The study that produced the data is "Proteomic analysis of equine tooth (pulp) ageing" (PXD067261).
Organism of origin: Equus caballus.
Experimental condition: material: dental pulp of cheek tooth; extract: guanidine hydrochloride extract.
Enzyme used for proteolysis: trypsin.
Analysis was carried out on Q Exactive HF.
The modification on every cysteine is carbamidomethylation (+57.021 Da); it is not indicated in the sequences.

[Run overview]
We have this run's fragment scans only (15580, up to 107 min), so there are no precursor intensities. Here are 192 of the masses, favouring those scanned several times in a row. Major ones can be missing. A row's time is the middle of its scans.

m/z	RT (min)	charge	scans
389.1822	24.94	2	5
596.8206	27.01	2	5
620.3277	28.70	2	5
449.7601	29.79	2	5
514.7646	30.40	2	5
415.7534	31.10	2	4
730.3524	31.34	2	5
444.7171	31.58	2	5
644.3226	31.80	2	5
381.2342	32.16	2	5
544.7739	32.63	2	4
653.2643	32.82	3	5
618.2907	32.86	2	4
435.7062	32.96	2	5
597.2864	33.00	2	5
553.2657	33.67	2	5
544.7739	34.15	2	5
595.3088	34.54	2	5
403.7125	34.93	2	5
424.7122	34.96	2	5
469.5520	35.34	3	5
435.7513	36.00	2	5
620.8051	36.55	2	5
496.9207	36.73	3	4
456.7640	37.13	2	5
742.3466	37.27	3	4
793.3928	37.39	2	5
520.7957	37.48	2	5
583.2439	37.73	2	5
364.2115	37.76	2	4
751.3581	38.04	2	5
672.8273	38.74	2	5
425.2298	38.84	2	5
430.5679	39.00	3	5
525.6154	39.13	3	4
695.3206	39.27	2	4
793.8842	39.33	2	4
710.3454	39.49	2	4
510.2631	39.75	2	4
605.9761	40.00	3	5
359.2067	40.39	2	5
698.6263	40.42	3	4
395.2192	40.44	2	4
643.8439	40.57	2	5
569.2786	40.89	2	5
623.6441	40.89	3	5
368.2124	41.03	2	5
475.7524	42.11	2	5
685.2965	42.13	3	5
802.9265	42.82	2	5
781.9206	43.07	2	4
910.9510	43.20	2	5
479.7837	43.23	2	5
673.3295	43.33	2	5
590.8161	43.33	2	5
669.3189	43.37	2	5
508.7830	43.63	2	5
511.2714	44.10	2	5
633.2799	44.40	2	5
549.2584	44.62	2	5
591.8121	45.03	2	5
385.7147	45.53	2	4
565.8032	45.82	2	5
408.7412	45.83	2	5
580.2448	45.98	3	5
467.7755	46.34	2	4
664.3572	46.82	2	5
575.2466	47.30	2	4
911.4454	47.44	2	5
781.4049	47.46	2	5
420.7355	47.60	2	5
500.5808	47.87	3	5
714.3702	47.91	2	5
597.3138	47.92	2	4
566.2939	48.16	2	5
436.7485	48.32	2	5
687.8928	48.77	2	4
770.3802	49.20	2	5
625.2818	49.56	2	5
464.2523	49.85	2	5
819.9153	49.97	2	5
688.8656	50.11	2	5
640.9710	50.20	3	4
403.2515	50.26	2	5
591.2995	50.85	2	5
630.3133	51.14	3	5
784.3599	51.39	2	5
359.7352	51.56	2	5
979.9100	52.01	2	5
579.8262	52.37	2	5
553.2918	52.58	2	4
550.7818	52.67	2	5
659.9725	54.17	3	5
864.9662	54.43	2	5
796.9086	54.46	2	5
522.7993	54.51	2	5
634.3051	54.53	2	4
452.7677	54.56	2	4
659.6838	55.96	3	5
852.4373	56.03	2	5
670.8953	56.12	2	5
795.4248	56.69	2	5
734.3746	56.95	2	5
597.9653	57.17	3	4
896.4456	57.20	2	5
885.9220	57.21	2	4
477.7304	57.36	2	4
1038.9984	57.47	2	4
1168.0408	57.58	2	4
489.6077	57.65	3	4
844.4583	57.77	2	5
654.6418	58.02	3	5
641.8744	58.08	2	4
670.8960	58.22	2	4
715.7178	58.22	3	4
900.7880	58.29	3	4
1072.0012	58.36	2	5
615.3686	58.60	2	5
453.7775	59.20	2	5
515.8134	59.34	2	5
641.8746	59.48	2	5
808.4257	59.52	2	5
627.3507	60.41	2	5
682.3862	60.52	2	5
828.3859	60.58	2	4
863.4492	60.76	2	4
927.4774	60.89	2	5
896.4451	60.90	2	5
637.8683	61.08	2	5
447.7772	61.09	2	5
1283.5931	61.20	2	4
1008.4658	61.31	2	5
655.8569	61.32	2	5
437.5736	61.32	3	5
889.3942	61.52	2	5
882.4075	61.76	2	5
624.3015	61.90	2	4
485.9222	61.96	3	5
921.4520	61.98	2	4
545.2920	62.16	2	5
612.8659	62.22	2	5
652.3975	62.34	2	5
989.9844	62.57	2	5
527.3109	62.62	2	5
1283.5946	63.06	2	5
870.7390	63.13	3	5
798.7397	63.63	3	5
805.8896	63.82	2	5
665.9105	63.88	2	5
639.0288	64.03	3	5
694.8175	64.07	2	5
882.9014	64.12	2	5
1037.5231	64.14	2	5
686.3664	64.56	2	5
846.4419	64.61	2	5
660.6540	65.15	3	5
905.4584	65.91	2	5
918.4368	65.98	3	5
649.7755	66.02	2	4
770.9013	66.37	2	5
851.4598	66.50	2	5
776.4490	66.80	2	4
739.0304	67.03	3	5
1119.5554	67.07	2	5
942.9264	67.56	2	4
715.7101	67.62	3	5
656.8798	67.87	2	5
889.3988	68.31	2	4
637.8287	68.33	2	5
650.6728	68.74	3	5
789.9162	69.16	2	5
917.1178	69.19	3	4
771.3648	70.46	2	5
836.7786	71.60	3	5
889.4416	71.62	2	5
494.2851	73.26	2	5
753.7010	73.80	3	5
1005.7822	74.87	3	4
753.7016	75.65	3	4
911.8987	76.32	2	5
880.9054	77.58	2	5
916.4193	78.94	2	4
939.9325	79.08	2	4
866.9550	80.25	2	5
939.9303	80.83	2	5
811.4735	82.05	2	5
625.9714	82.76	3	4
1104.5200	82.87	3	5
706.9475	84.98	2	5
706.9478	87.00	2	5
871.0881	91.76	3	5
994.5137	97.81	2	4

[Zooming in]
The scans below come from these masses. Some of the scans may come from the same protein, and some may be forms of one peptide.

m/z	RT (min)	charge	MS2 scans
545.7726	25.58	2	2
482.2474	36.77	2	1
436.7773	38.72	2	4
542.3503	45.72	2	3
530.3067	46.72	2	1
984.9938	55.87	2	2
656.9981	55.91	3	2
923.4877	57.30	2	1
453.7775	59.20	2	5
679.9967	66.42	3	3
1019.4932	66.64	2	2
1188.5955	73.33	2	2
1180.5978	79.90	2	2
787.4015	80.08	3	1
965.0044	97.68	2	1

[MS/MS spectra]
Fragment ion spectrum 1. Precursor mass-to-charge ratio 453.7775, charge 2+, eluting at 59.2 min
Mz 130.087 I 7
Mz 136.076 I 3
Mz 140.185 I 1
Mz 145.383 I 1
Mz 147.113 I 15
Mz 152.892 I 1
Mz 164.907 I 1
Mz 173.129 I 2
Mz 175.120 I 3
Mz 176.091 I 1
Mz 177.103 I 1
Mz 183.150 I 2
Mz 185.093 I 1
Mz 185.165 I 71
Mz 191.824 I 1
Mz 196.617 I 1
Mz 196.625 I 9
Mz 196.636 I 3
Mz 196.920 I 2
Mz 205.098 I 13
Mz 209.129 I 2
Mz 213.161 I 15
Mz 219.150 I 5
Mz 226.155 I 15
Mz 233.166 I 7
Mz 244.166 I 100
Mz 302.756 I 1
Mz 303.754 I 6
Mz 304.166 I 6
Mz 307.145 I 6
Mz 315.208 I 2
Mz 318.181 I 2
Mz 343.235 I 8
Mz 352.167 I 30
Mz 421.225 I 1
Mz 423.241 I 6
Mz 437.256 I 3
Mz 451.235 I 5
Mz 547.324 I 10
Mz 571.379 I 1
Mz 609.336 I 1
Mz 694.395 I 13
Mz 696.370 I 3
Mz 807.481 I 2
Putative IDs:
  VLFGFVPK 0.99
Source protein: Neutrophil cytosol factor 2 (NCF2, F6T8Y6)
Assignments: 130.09 is y1-17 | 147.11 is y1 | 177.10 is internal FG-28 | 185.17 is a2 | 205.10 is internal FG | 213.16 is b2 | 226.16 is y2-18 | 244.17 is y2 | 304.17 is internal GFV | 318.18 is internal LFG | 343.24 is y3 | 352.17 is internal FGF | 451.24 is internal FGFV | 547.32 is y5 | 694.40 is y6 | 807.48 is y7

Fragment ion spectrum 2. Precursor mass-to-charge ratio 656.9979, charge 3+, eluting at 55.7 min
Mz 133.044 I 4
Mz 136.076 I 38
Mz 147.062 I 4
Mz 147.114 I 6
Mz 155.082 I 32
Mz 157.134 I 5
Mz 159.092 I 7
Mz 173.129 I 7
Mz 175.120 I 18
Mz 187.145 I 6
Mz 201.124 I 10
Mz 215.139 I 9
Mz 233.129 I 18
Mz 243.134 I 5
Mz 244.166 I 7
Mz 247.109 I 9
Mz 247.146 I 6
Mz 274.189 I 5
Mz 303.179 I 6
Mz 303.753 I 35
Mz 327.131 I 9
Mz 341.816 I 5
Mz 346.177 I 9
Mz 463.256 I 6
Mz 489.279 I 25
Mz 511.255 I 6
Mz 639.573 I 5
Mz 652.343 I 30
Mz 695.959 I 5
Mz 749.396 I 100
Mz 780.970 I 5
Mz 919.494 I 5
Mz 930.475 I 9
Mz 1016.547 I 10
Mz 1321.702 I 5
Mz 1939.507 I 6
Putative IDs:
  YTVVMETEPGLPYSQVR 0.99
Source protein: Neutrophil cytosol factor 2 (NCF2, F6T8Y6)
Assignments: 136.08 is Y immonium | 155.08 is internal PG | 173.13 is internal TV-28 | 175.12 is y1 | 201.12 is internal TV | 247.11 is b2-18 | 274.19 is y2 | 346.18 is b3-18 | 463.26 is b4 | 489.28 is y4 | 652.34 is y5 | 749.40 is y6 | 919.49 is y8 | 1016.55 is y9

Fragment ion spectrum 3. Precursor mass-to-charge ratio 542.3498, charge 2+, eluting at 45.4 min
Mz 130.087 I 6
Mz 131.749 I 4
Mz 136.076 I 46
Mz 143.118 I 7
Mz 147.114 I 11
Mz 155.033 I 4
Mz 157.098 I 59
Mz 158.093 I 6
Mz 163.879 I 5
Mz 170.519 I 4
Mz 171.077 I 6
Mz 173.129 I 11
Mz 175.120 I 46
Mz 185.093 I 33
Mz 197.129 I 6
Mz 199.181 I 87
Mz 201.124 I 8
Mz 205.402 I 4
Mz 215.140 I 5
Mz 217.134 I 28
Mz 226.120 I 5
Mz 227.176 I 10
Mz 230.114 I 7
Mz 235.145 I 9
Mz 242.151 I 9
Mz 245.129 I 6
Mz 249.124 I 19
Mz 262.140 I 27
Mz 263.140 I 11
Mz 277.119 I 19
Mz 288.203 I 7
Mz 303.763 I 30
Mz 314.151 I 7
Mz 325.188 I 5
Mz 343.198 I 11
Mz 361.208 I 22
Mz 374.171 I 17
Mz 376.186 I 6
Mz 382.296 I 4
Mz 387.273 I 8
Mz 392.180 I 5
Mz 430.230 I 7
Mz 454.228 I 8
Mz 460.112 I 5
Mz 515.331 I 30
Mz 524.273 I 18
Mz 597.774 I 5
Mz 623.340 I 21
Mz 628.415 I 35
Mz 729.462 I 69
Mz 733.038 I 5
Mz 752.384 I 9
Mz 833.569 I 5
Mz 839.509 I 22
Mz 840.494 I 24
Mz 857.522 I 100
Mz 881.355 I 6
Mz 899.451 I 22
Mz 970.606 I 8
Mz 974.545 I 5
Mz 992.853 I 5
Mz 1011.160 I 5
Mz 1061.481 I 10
Putative IDs:
  IIQTLQVIR 0.99
Source protein: C-X-C motif chemokine (PPBP, F6Q841)
Assignments: 158.09 is y1-17 | 175.12 is y1 | 197.13 is internal TL-18 | 199.18 is a2 | 215.14 is internal TL | 227.18 is b2 | 230.11 is internal QT | 242.15 is internal IQ | 288.20 is y2 | 325.19 is internal IQT-18 | 343.20 is internal IQT | 387.27 is y3 | 515.33 is y4 | 628.42 is y5 | 729.46 is y6 | 839.51 is y7-18 | 840.49 is y7-17 | 857.52 is y7 | 970.61 is y8
Likely co-fragmented peptide: SPFEVYVDK [z=2] - 147.11 is y1 | 185.09 is b2 | 262.14 is y2 | 361.21 is y3 | 524.27 is y4 | 623.34 is y5 | 752.38 is y6 | 899.45 is y7

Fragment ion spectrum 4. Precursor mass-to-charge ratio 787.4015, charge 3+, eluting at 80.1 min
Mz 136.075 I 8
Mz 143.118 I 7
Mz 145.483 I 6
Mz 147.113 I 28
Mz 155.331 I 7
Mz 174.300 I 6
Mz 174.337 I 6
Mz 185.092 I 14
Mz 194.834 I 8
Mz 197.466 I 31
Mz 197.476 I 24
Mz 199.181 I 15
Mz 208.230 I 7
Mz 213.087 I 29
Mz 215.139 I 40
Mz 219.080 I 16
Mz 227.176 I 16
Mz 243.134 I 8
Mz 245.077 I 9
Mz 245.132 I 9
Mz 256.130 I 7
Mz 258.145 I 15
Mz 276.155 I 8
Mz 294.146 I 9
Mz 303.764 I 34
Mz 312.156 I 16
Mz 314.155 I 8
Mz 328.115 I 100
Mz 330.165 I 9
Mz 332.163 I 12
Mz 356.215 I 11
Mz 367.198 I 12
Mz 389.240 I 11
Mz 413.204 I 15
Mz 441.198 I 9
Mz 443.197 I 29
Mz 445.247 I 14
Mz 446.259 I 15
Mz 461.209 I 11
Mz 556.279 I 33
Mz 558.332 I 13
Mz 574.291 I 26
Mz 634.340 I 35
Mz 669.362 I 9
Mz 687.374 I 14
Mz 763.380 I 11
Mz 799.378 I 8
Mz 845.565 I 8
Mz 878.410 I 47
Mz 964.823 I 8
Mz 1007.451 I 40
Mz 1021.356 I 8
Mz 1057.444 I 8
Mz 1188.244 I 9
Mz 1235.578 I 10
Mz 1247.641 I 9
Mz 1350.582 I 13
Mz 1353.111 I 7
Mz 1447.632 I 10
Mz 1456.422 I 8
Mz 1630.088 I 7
Putative IDs:
  ELSMIILLPDDIEDESTGLEK 0.99
Source protein: Leukocyte elastase inhibitor (SERPINB1, P05619)
Assignments: 147.11 is y1 | 185.09 is internal PD-28 | 199.18 is internal II-28 | 213.09 is internal PD | 215.14 is a2 | 219.08 is internal SM | 227.18 is internal II | 243.13 is b2 | 245.08 is internal ED | 245.13 is internal MI | 258.15 is y2-18 | 276.16 is y2 | 312.16 is b3-18 | 314.16 is internal LSM-18 | 328.12 is internal PDD | 330.17 is b3 | 332.16 is internal LSM | 389.24 is y3 | 441.20 is internal LPDD | 443.20 is b4-18 | 445.25 is internal LSMI | 446.26 is y4 | 461.21 is b4 | 556.28 is b5-18 | 574.29 is b5 | 634.34 is y6 | 669.36 is b6-18 | 687.37 is b6 | 763.38 is y7 | 878.41 is y8 | 1007.45 is y9 | 1350.58 is y12 | 1447.63 is y13

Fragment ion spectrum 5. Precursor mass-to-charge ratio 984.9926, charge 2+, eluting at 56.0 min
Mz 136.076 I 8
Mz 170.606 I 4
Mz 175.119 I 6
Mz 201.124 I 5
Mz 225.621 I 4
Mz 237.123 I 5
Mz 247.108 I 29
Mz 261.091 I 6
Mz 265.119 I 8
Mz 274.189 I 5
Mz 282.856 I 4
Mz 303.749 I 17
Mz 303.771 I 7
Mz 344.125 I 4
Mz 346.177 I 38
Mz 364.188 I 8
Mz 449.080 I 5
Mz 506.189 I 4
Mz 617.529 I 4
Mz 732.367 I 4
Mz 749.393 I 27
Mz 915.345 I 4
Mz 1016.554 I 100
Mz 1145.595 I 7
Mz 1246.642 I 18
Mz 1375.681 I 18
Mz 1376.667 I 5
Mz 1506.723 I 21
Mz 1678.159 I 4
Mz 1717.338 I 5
Same neutral mass as scan 2, in a different charge state and at about the same time. Shared peaks include that scan's y1, y2, y6 and y9.
Putative IDs:
  YTVVMETEPGLPYSQVR 0.99
Source protein: Neutrophil cytosol factor 2 (NCF2, F6T8Y6)
Assignments: 136.08 is Y immonium | 175.12 is y1 | 201.12 is internal TV | 237.12 is a2 | 247.11 is b2-18 | 261.09 is internal ME | 265.12 is b2 | 274.19 is y2 | 346.18 is b3-18 | 364.19 is b3 | 732.37 is y6-17 | 749.39 is y6 | 1016.55 is y9 | 1145.60 is y10 | 1246.64 is y11 | 1375.68 is y12 | 1506.72 is y13

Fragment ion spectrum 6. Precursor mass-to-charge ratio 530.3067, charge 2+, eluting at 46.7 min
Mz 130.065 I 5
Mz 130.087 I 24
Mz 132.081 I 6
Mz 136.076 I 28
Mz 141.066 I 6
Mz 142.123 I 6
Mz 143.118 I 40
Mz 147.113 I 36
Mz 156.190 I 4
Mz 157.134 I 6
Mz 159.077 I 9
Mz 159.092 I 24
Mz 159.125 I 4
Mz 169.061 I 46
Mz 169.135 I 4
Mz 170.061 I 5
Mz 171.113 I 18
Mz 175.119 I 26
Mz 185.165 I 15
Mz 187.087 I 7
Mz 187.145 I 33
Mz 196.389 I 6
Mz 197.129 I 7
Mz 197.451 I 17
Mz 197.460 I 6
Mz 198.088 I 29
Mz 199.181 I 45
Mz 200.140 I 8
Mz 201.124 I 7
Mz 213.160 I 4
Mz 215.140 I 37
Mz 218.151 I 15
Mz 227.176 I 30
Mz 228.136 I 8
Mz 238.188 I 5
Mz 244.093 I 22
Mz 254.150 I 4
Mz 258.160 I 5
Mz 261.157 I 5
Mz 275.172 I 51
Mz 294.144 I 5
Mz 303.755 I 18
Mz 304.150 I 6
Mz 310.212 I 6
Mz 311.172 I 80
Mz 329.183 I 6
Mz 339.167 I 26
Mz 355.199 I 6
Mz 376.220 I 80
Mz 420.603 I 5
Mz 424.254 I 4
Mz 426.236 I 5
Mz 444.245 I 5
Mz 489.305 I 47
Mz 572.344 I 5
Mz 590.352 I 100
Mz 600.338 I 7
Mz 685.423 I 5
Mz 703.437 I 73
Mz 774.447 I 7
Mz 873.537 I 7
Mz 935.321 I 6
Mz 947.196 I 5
Putative IDs:
  EGGLLTLTGAK 0.99
Source protein: Dihydropteridine reductase (QDPR, A0A9L0TBN8)
Assignments: 130.09 is y1-17 | 143.12 is internal GL-28 | 147.11 is y1 | 159.08 is a2 | 169.06 is b2-18 | 171.11 is internal GL | 187.15 is internal LT-28 | 197.13 is internal LT-18 | 199.18 is internal LL-28 | 200.14 is y2-18 | 201.12 is y2-17 | 215.14 is internal LT | 218.15 is y2 | 227.18 is internal LL | 228.14 is internal GGL | 244.09 is b3 | 275.17 is y3 | 339.17 is b4-18 | 376.22 is y4 | 489.31 is y5 | 572.34 is y6-18 | 590.35 is y6 | 685.42 is y7-18 | 703.44 is y7 | 873.54 is y9

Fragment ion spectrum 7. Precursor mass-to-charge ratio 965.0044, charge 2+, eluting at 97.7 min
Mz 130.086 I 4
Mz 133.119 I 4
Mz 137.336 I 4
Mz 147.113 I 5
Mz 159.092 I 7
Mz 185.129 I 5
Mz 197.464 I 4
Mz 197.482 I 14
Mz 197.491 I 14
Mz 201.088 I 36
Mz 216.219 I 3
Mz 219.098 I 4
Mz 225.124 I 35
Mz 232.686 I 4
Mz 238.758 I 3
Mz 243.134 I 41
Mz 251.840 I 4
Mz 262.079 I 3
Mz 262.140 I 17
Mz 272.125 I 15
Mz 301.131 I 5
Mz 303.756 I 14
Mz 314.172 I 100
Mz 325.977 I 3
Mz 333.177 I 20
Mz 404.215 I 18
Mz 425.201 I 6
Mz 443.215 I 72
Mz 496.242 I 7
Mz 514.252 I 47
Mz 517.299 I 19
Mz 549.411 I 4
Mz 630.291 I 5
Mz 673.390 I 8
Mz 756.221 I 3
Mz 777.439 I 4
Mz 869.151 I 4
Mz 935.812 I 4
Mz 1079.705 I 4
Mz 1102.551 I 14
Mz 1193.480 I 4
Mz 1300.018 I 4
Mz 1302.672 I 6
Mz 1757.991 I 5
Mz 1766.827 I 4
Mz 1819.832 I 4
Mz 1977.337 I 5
Putative IDs:
  (+42.01)-SLAEAISLWNEGVLAADK 0.99
Source protein: Neutrophil cytosol factor 2 (NCF2, F6T8Y6)
Assignments: 130.09 is y1-17 | 147.11 is y1 | 159.09 is W immonium | 185.13 is internal LA | 201.09 is internal AE | 225.12 is b2-18 | 243.13 is b2 | 262.14 is y2 | 272.13 is internal AEA | 301.13 is internal WN | 314.17 is b3 | 333.18 is y3 | 404.22 is y4 | 425.20 is b4-18 | 443.22 is b4 | 496.24 is b5-18 | 514.25 is b5 | 517.30 is y5 | 673.39 is y7 | 1102.55 is y10 | 1302.67 is y12

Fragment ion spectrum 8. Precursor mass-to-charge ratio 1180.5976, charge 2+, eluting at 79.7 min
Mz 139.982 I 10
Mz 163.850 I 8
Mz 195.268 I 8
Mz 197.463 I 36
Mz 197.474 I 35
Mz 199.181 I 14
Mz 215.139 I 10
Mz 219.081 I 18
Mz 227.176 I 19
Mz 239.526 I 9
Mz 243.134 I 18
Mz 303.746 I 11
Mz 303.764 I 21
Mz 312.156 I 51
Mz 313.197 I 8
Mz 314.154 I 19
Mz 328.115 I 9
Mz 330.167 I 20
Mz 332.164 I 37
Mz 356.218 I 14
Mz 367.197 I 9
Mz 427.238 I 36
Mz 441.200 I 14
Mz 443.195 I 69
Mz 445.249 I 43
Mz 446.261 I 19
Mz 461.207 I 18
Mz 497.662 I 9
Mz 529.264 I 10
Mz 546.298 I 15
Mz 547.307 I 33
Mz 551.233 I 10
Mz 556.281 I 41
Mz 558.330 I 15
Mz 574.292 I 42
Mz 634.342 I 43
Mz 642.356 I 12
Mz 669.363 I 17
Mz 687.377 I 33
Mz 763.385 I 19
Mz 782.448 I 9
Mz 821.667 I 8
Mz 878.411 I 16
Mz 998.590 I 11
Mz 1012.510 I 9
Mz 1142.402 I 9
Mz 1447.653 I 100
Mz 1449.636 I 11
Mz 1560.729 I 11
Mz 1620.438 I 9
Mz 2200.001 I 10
The same neutral mass as scan 4, at another charge and at about the same time. Recurring here: scan 4's b4, b5, b6, y4, y6, y7, y8 and y13.
Putative IDs:
  ELSMIILLPDDIEDESTGLEK 0.99
Source protein: Leukocyte elastase inhibitor (SERPINB1, P05619)
Assignments: 199.18 is internal II-28 | 215.14 is a2 | 219.08 is internal SM | 227.18 is internal II | 243.13 is b2 | 312.16 is b3-18 | 314.15 is internal LSM-18 | 328.12 is internal PDD | 330.17 is b3 | 332.16 is internal LSM | 441.20 is internal LPDD | 443.20 is b4-18 | 445.25 is internal LSMI | 446.26 is y4 | 461.21 is b4 | 546.30 is a5 | 547.31 is y5 | 556.28 is b5-18 | 574.29 is b5 | 634.34 is y6 | 669.36 is b6-18 | 687.38 is b6 | 763.39 is y7 | 782.45 is b7-18 | 878.41 is y8 | 1447.65 is y13 | 1560.73 is y14

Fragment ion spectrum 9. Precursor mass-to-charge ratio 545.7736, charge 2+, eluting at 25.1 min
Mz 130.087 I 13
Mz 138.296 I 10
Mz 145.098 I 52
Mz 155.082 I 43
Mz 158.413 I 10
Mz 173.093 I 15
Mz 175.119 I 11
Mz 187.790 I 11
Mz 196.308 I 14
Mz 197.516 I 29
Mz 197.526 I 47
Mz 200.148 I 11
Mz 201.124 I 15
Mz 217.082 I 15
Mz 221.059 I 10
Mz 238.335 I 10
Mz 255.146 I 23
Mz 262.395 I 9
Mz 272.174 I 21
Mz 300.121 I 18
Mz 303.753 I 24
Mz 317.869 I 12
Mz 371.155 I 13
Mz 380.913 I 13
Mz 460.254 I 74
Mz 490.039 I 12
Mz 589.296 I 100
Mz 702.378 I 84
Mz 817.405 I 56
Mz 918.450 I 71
Putative IDs:
  ATTDLESTPR 0.99
Source protein: Neutrophil cytosol factor 2 (NCF2, F6T8Y6)
Assignments: 145.10 is a2 | 155.08 is b2-18 | 173.09 is b2 | 175.12 is y1 | 217.08 is internal TD | 255.15 is y2-17 | 272.17 is y2 | 371.16 is b4-18 | 460.25 is y4 | 589.30 is y5 | 702.38 is y6 | 817.41 is y7 | 918.45 is y8

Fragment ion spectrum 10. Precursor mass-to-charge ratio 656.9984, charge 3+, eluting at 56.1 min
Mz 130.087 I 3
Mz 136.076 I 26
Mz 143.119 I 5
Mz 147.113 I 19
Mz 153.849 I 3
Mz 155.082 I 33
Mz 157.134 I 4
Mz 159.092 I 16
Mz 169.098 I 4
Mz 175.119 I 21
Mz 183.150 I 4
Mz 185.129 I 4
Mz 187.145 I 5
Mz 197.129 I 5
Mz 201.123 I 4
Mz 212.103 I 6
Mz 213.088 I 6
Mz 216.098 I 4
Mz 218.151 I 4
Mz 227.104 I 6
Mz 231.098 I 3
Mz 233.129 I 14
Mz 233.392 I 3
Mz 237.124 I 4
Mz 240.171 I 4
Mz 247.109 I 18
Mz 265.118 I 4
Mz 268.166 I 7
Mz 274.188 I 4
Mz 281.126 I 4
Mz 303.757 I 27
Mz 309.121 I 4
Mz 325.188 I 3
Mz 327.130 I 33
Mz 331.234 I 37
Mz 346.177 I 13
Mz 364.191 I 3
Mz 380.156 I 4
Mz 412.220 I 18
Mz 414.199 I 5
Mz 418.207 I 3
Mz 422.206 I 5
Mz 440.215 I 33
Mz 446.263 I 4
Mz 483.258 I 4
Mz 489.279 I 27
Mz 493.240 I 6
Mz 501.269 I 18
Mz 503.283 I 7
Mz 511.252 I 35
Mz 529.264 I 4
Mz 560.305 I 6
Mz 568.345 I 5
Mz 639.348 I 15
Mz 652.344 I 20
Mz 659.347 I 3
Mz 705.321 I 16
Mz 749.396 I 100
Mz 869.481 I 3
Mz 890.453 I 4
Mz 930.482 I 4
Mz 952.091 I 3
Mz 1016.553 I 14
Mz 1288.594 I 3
The same precursor as scan 2 and at about the same time. The peaks in common include that scan's y1, y2, y4, y5, y6 and y9.
Putative IDs:
  YTVVMETEPGLPYSQVR 0.99
Source protein: Neutrophil cytosol factor 2 (NCF2, F6T8Y6)
Assignments: 136.08 is Y immonium | 175.12 is y1 | 237.12 is a2 | 247.11 is b2-18 | 265.12 is b2 | 268.17 is internal PGL | 274.19 is y2 | 346.18 is b3-18 | 364.19 is b3 | 489.28 is y4 | 652.34 is y5 | 749.40 is y6 | 1016.55 is y9

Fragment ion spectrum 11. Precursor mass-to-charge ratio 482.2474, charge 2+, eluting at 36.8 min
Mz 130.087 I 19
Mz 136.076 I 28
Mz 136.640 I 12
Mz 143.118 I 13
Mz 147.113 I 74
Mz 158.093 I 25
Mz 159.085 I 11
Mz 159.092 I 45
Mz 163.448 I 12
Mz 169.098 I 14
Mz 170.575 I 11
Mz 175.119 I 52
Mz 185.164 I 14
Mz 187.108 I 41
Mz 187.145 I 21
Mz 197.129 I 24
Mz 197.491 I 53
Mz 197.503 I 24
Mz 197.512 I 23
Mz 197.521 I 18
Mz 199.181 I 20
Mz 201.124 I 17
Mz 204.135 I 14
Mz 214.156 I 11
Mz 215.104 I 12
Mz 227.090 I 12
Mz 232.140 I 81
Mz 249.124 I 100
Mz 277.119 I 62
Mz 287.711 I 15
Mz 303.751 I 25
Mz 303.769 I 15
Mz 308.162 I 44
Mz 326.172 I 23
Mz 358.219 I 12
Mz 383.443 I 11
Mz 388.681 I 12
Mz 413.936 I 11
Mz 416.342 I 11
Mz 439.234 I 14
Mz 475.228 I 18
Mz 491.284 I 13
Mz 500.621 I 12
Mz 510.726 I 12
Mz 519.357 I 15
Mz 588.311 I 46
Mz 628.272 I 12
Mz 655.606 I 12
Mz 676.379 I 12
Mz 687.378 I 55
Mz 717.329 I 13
Putative IDs:
  FEVLQDGR 0.90
Source protein: Vanin 2 (VNN1, A0A5F5Q314)
Assignments: 158.09 is y1-17 | 175.12 is y1 | 232.14 is y2 | 249.12 is a2 | 277.12 is b2 | 475.23 is y4 | 588.31 is y5 | 687.38 is y6

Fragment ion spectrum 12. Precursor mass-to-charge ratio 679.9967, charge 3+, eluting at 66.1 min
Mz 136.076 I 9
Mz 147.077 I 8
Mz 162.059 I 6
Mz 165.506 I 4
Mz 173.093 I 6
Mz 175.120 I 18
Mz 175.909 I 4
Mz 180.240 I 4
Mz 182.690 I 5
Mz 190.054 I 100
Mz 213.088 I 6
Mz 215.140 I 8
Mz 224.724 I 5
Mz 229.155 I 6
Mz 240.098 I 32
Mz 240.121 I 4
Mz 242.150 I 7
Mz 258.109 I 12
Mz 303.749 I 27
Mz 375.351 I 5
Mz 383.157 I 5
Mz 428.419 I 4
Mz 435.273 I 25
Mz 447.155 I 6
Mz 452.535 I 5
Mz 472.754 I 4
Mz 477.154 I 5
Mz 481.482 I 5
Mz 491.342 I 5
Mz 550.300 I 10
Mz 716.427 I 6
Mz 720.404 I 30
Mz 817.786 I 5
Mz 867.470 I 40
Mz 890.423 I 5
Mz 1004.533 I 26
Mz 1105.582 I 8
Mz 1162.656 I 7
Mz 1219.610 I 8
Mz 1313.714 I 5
Putative IDs:
  (+42.01)-M(+15.99)EQLSTANTHFAVDLFR 0.99
Source protein: Leukocyte elastase inhibitor (SERPINB1, P05619)
Assignments: 162.06 is a1 | 173.09 is internal TA | 175.12 is y1 | 190.05 is b1 | 240.10 is internal EQ-18 | 242.15 is internal QL | 258.11 is internal EQ | 383.16 is b3-64 | 435.27 is y3 | 447.16 is b3 | 550.30 is y4 | 720.40 is y6 | 867.47 is y7 | 1004.53 is y8 | 1105.58 is y9

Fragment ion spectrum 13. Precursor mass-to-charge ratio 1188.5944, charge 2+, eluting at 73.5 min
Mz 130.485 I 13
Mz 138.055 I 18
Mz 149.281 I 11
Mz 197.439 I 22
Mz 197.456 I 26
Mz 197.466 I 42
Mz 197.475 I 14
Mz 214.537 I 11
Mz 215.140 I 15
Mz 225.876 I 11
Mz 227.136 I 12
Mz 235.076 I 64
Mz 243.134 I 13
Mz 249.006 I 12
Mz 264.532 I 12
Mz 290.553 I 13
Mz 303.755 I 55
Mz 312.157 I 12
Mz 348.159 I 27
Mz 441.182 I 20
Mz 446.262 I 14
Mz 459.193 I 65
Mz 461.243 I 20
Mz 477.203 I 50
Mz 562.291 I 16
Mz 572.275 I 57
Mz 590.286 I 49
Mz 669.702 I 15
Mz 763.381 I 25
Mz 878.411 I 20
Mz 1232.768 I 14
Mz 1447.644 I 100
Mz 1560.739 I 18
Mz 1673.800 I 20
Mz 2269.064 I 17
Against scan 4, the neutral mass is about 15.99 Da heavier. The peaks in common include scan 4's b2, y4, y7, y8 and y13. Shifted by that mass: scan 4's b4 to 477.20, b5 to 590.29.
Putative IDs:
  ELSM(+15.99)IILLPDDIEDESTGLEK 0.90
Source protein: Leukocyte elastase inhibitor (SERPINB1, P05619)
Assignments: 215.14 is a2 | 235.08 is internal SM(+15.99) | 243.13 is b2 | 312.16 is b3-18 | 348.16 is internal LSM(+15.99) | 446.26 is y4 | 459.19 is b4-18 | 461.24 is internal LSM(+15.99)I | 477.20 is b4 | 562.29 is a5 | 572.28 is b5-18 | 590.29 is b5 | 763.38 is y7 | 878.41 is y8 | 1447.64 is y13 | 1560.74 is y14 | 1673.80 is y15

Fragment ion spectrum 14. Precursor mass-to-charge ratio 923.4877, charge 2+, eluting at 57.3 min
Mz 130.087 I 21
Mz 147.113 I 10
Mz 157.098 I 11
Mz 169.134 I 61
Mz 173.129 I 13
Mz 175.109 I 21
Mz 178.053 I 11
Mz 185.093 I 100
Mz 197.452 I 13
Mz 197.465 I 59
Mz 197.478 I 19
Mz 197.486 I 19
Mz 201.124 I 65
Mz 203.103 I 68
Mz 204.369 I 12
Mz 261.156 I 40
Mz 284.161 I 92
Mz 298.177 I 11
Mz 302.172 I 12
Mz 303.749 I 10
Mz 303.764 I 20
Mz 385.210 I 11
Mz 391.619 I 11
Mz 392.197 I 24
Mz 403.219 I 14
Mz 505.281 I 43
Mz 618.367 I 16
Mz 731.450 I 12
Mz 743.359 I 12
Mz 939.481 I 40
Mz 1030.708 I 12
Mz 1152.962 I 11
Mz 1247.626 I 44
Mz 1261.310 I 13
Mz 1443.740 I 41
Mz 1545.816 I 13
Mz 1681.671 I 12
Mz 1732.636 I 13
Putative IDs:
  TTVTPVSQDDALLLMNK 0.99
Source protein: Vanin 2 (VNN1, A0A5F5Q314)
Assignments: 130.09 is y1-17 | 147.11 is y1 | 173.13 is internal TV-28 | 175.11 is a2 | 185.09 is b2-18 | 201.12 is internal TV | 203.10 is b2 | 261.16 is y2 | 284.16 is b3-18 | 298.18 is internal VTP | 302.17 is b3 | 385.21 is b4-18 | 392.20 is y3 | 403.22 is b4 | 505.28 is y4 | 618.37 is y5 | 731.45 is y6 | 1247.63 is y11

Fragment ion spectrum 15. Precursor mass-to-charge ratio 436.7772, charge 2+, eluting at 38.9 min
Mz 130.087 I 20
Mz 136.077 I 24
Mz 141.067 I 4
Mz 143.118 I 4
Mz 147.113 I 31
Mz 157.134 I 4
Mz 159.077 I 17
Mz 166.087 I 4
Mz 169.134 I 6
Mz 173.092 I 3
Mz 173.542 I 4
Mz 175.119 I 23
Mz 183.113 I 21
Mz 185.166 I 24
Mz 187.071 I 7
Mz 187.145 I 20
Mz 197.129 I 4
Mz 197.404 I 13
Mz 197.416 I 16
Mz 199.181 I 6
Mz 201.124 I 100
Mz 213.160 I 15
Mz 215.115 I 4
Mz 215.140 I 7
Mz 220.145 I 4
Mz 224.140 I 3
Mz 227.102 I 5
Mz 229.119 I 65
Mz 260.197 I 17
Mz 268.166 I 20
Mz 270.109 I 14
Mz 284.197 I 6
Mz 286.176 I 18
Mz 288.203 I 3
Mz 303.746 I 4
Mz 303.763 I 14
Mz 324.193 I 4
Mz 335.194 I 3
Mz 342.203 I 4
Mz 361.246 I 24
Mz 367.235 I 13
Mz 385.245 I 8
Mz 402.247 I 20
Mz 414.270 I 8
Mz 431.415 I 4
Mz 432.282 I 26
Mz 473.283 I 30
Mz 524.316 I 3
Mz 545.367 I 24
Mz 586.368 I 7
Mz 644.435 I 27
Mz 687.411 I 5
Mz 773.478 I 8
Putative IDs:
  VEVIATLK 0.99
Source protein: C-X-C motif chemokine (PPBP, F6Q841)
Assignments: 130.09 is y1-17 | 147.11 is y1 | 173.09 is internal AT | 185.17 is internal VI-28 | 187.15 is internal TL-28 | 197.13 is internal TL-18 | 201.12 is a2 | 213.16 is internal VI | 215.14 is internal TL | 229.12 is b2 | 260.20 is y2 | 268.17 is internal IAT-18 | 284.20 is internal VIA | 286.18 is internal IAT | 324.19 is internal EVI-18 | 342.20 is internal EVI | 361.25 is y3 | 385.25 is internal VIAT | 414.27 is y4-18 | 432.28 is y4 | 545.37 is y5 | 644.44 is y6 | 773.48 is y7

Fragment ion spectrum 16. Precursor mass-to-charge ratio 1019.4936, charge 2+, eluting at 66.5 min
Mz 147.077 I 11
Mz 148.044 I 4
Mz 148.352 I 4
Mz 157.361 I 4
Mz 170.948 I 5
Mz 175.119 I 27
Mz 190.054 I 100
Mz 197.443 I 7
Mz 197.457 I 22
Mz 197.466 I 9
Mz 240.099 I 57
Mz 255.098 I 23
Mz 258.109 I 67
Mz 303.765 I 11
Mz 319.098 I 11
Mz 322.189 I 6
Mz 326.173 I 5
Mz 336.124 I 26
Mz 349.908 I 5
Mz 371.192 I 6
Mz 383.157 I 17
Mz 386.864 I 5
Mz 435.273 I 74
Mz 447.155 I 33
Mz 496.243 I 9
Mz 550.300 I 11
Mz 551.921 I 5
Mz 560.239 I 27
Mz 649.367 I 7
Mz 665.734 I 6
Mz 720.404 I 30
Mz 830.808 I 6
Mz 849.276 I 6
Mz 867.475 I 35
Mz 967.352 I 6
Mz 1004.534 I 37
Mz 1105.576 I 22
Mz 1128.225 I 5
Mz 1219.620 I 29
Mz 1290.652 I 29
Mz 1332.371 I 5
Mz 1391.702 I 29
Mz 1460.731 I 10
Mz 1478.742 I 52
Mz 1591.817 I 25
The same neutral mass as scan 12, in a different charge state and at about the same time. The peaks in common include that scan's b3, y1, y3, y4, y6, y7, y8 and y9.
Putative IDs:
  (+42.01)-M(+15.99)EQLSTANTHFAVDLFR 0.99
Source protein: Leukocyte elastase inhibitor (SERPINB1, P05619)
Assignments: 175.12 is y1 | 190.05 is b1 | 240.10 is internal EQ-18 | 255.10 is b2-64 | 258.11 is internal EQ | 319.10 is b2 | 322.19 is y2 | 371.19 is internal EQL | 383.16 is b3-64 | 435.27 is y3 | 447.16 is b3 | 496.24 is b4-64 | 550.30 is y4 | 560.24 is b4 | 649.37 is y5 | 720.40 is y6 | 867.48 is y7 | 1004.53 is y8 | 1105.58 is y9 | 1219.62 is y10 | 1290.65 is y11 | 1391.70 is y12 | 1460.73 is y13-18 | 1478.74 is y13 | 1591.82 is y14

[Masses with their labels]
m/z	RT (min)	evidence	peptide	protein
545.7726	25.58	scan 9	ATTDLESTPR	NCF2
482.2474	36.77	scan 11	FEVLQDGR	VNN1
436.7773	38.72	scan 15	VEVIATLK	PPBP
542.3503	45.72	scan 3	IIQTLQVIR	PPBP
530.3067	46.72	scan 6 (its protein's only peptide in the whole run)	EGGLLTLTGAK	QDPR (rests on one peptide)
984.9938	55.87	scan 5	YTVVMETEPGLPYSQVR	NCF2
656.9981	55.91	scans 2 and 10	YTVVMETEPGLPYSQVR	NCF2
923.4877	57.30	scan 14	TTVTPVSQDDALLLMNK	VNN1
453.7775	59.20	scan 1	VLFGFVPK	NCF2
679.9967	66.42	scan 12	(+42.01)-M(+15.99)EQLSTANTHFAVDLFR	SERPINB1
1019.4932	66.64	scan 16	(+42.01)-M(+15.99)EQLSTANTHFAVDLFR	SERPINB1
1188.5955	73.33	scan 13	ELSM(+15.99)IILLPDDIEDESTGLEK	SERPINB1
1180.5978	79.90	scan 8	ELSMIILLPDDIEDESTGLEK	SERPINB1
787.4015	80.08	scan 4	ELSMIILLPDDIEDESTGLEK	SERPINB1
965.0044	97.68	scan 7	(+42.01)-SLAEAISLWNEGVLAADK	NCF2

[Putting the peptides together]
- Scans 1, 2, 5, 7, 9 and 10: 4 peptides of Neutrophil cytosol factor 2 (NCF2, F6T8Y6). These scans cover residues 2-19, 247-254, 360-376 and 515-524 of its 526 residues.
- Scans 3 and 15: 2 peptides of C-X-C motif chemokine (PPBP, F6Q841). These scans cover residues 73-81 and 89-96 of its 140 residues.
- Scans 4, 8, 12, 13 and 16: 2 peptides of Leukocyte elastase inhibitor (SERPINB1, P05619). These scans cover residues 1-17 and 225-245 of its 379 residues.
- Scans 11 and 14: 2 peptides of Vanin 2 (VNN1, A0A5F5Q314). These scans cover residues 40-56 and 456-463 of its 517 residues.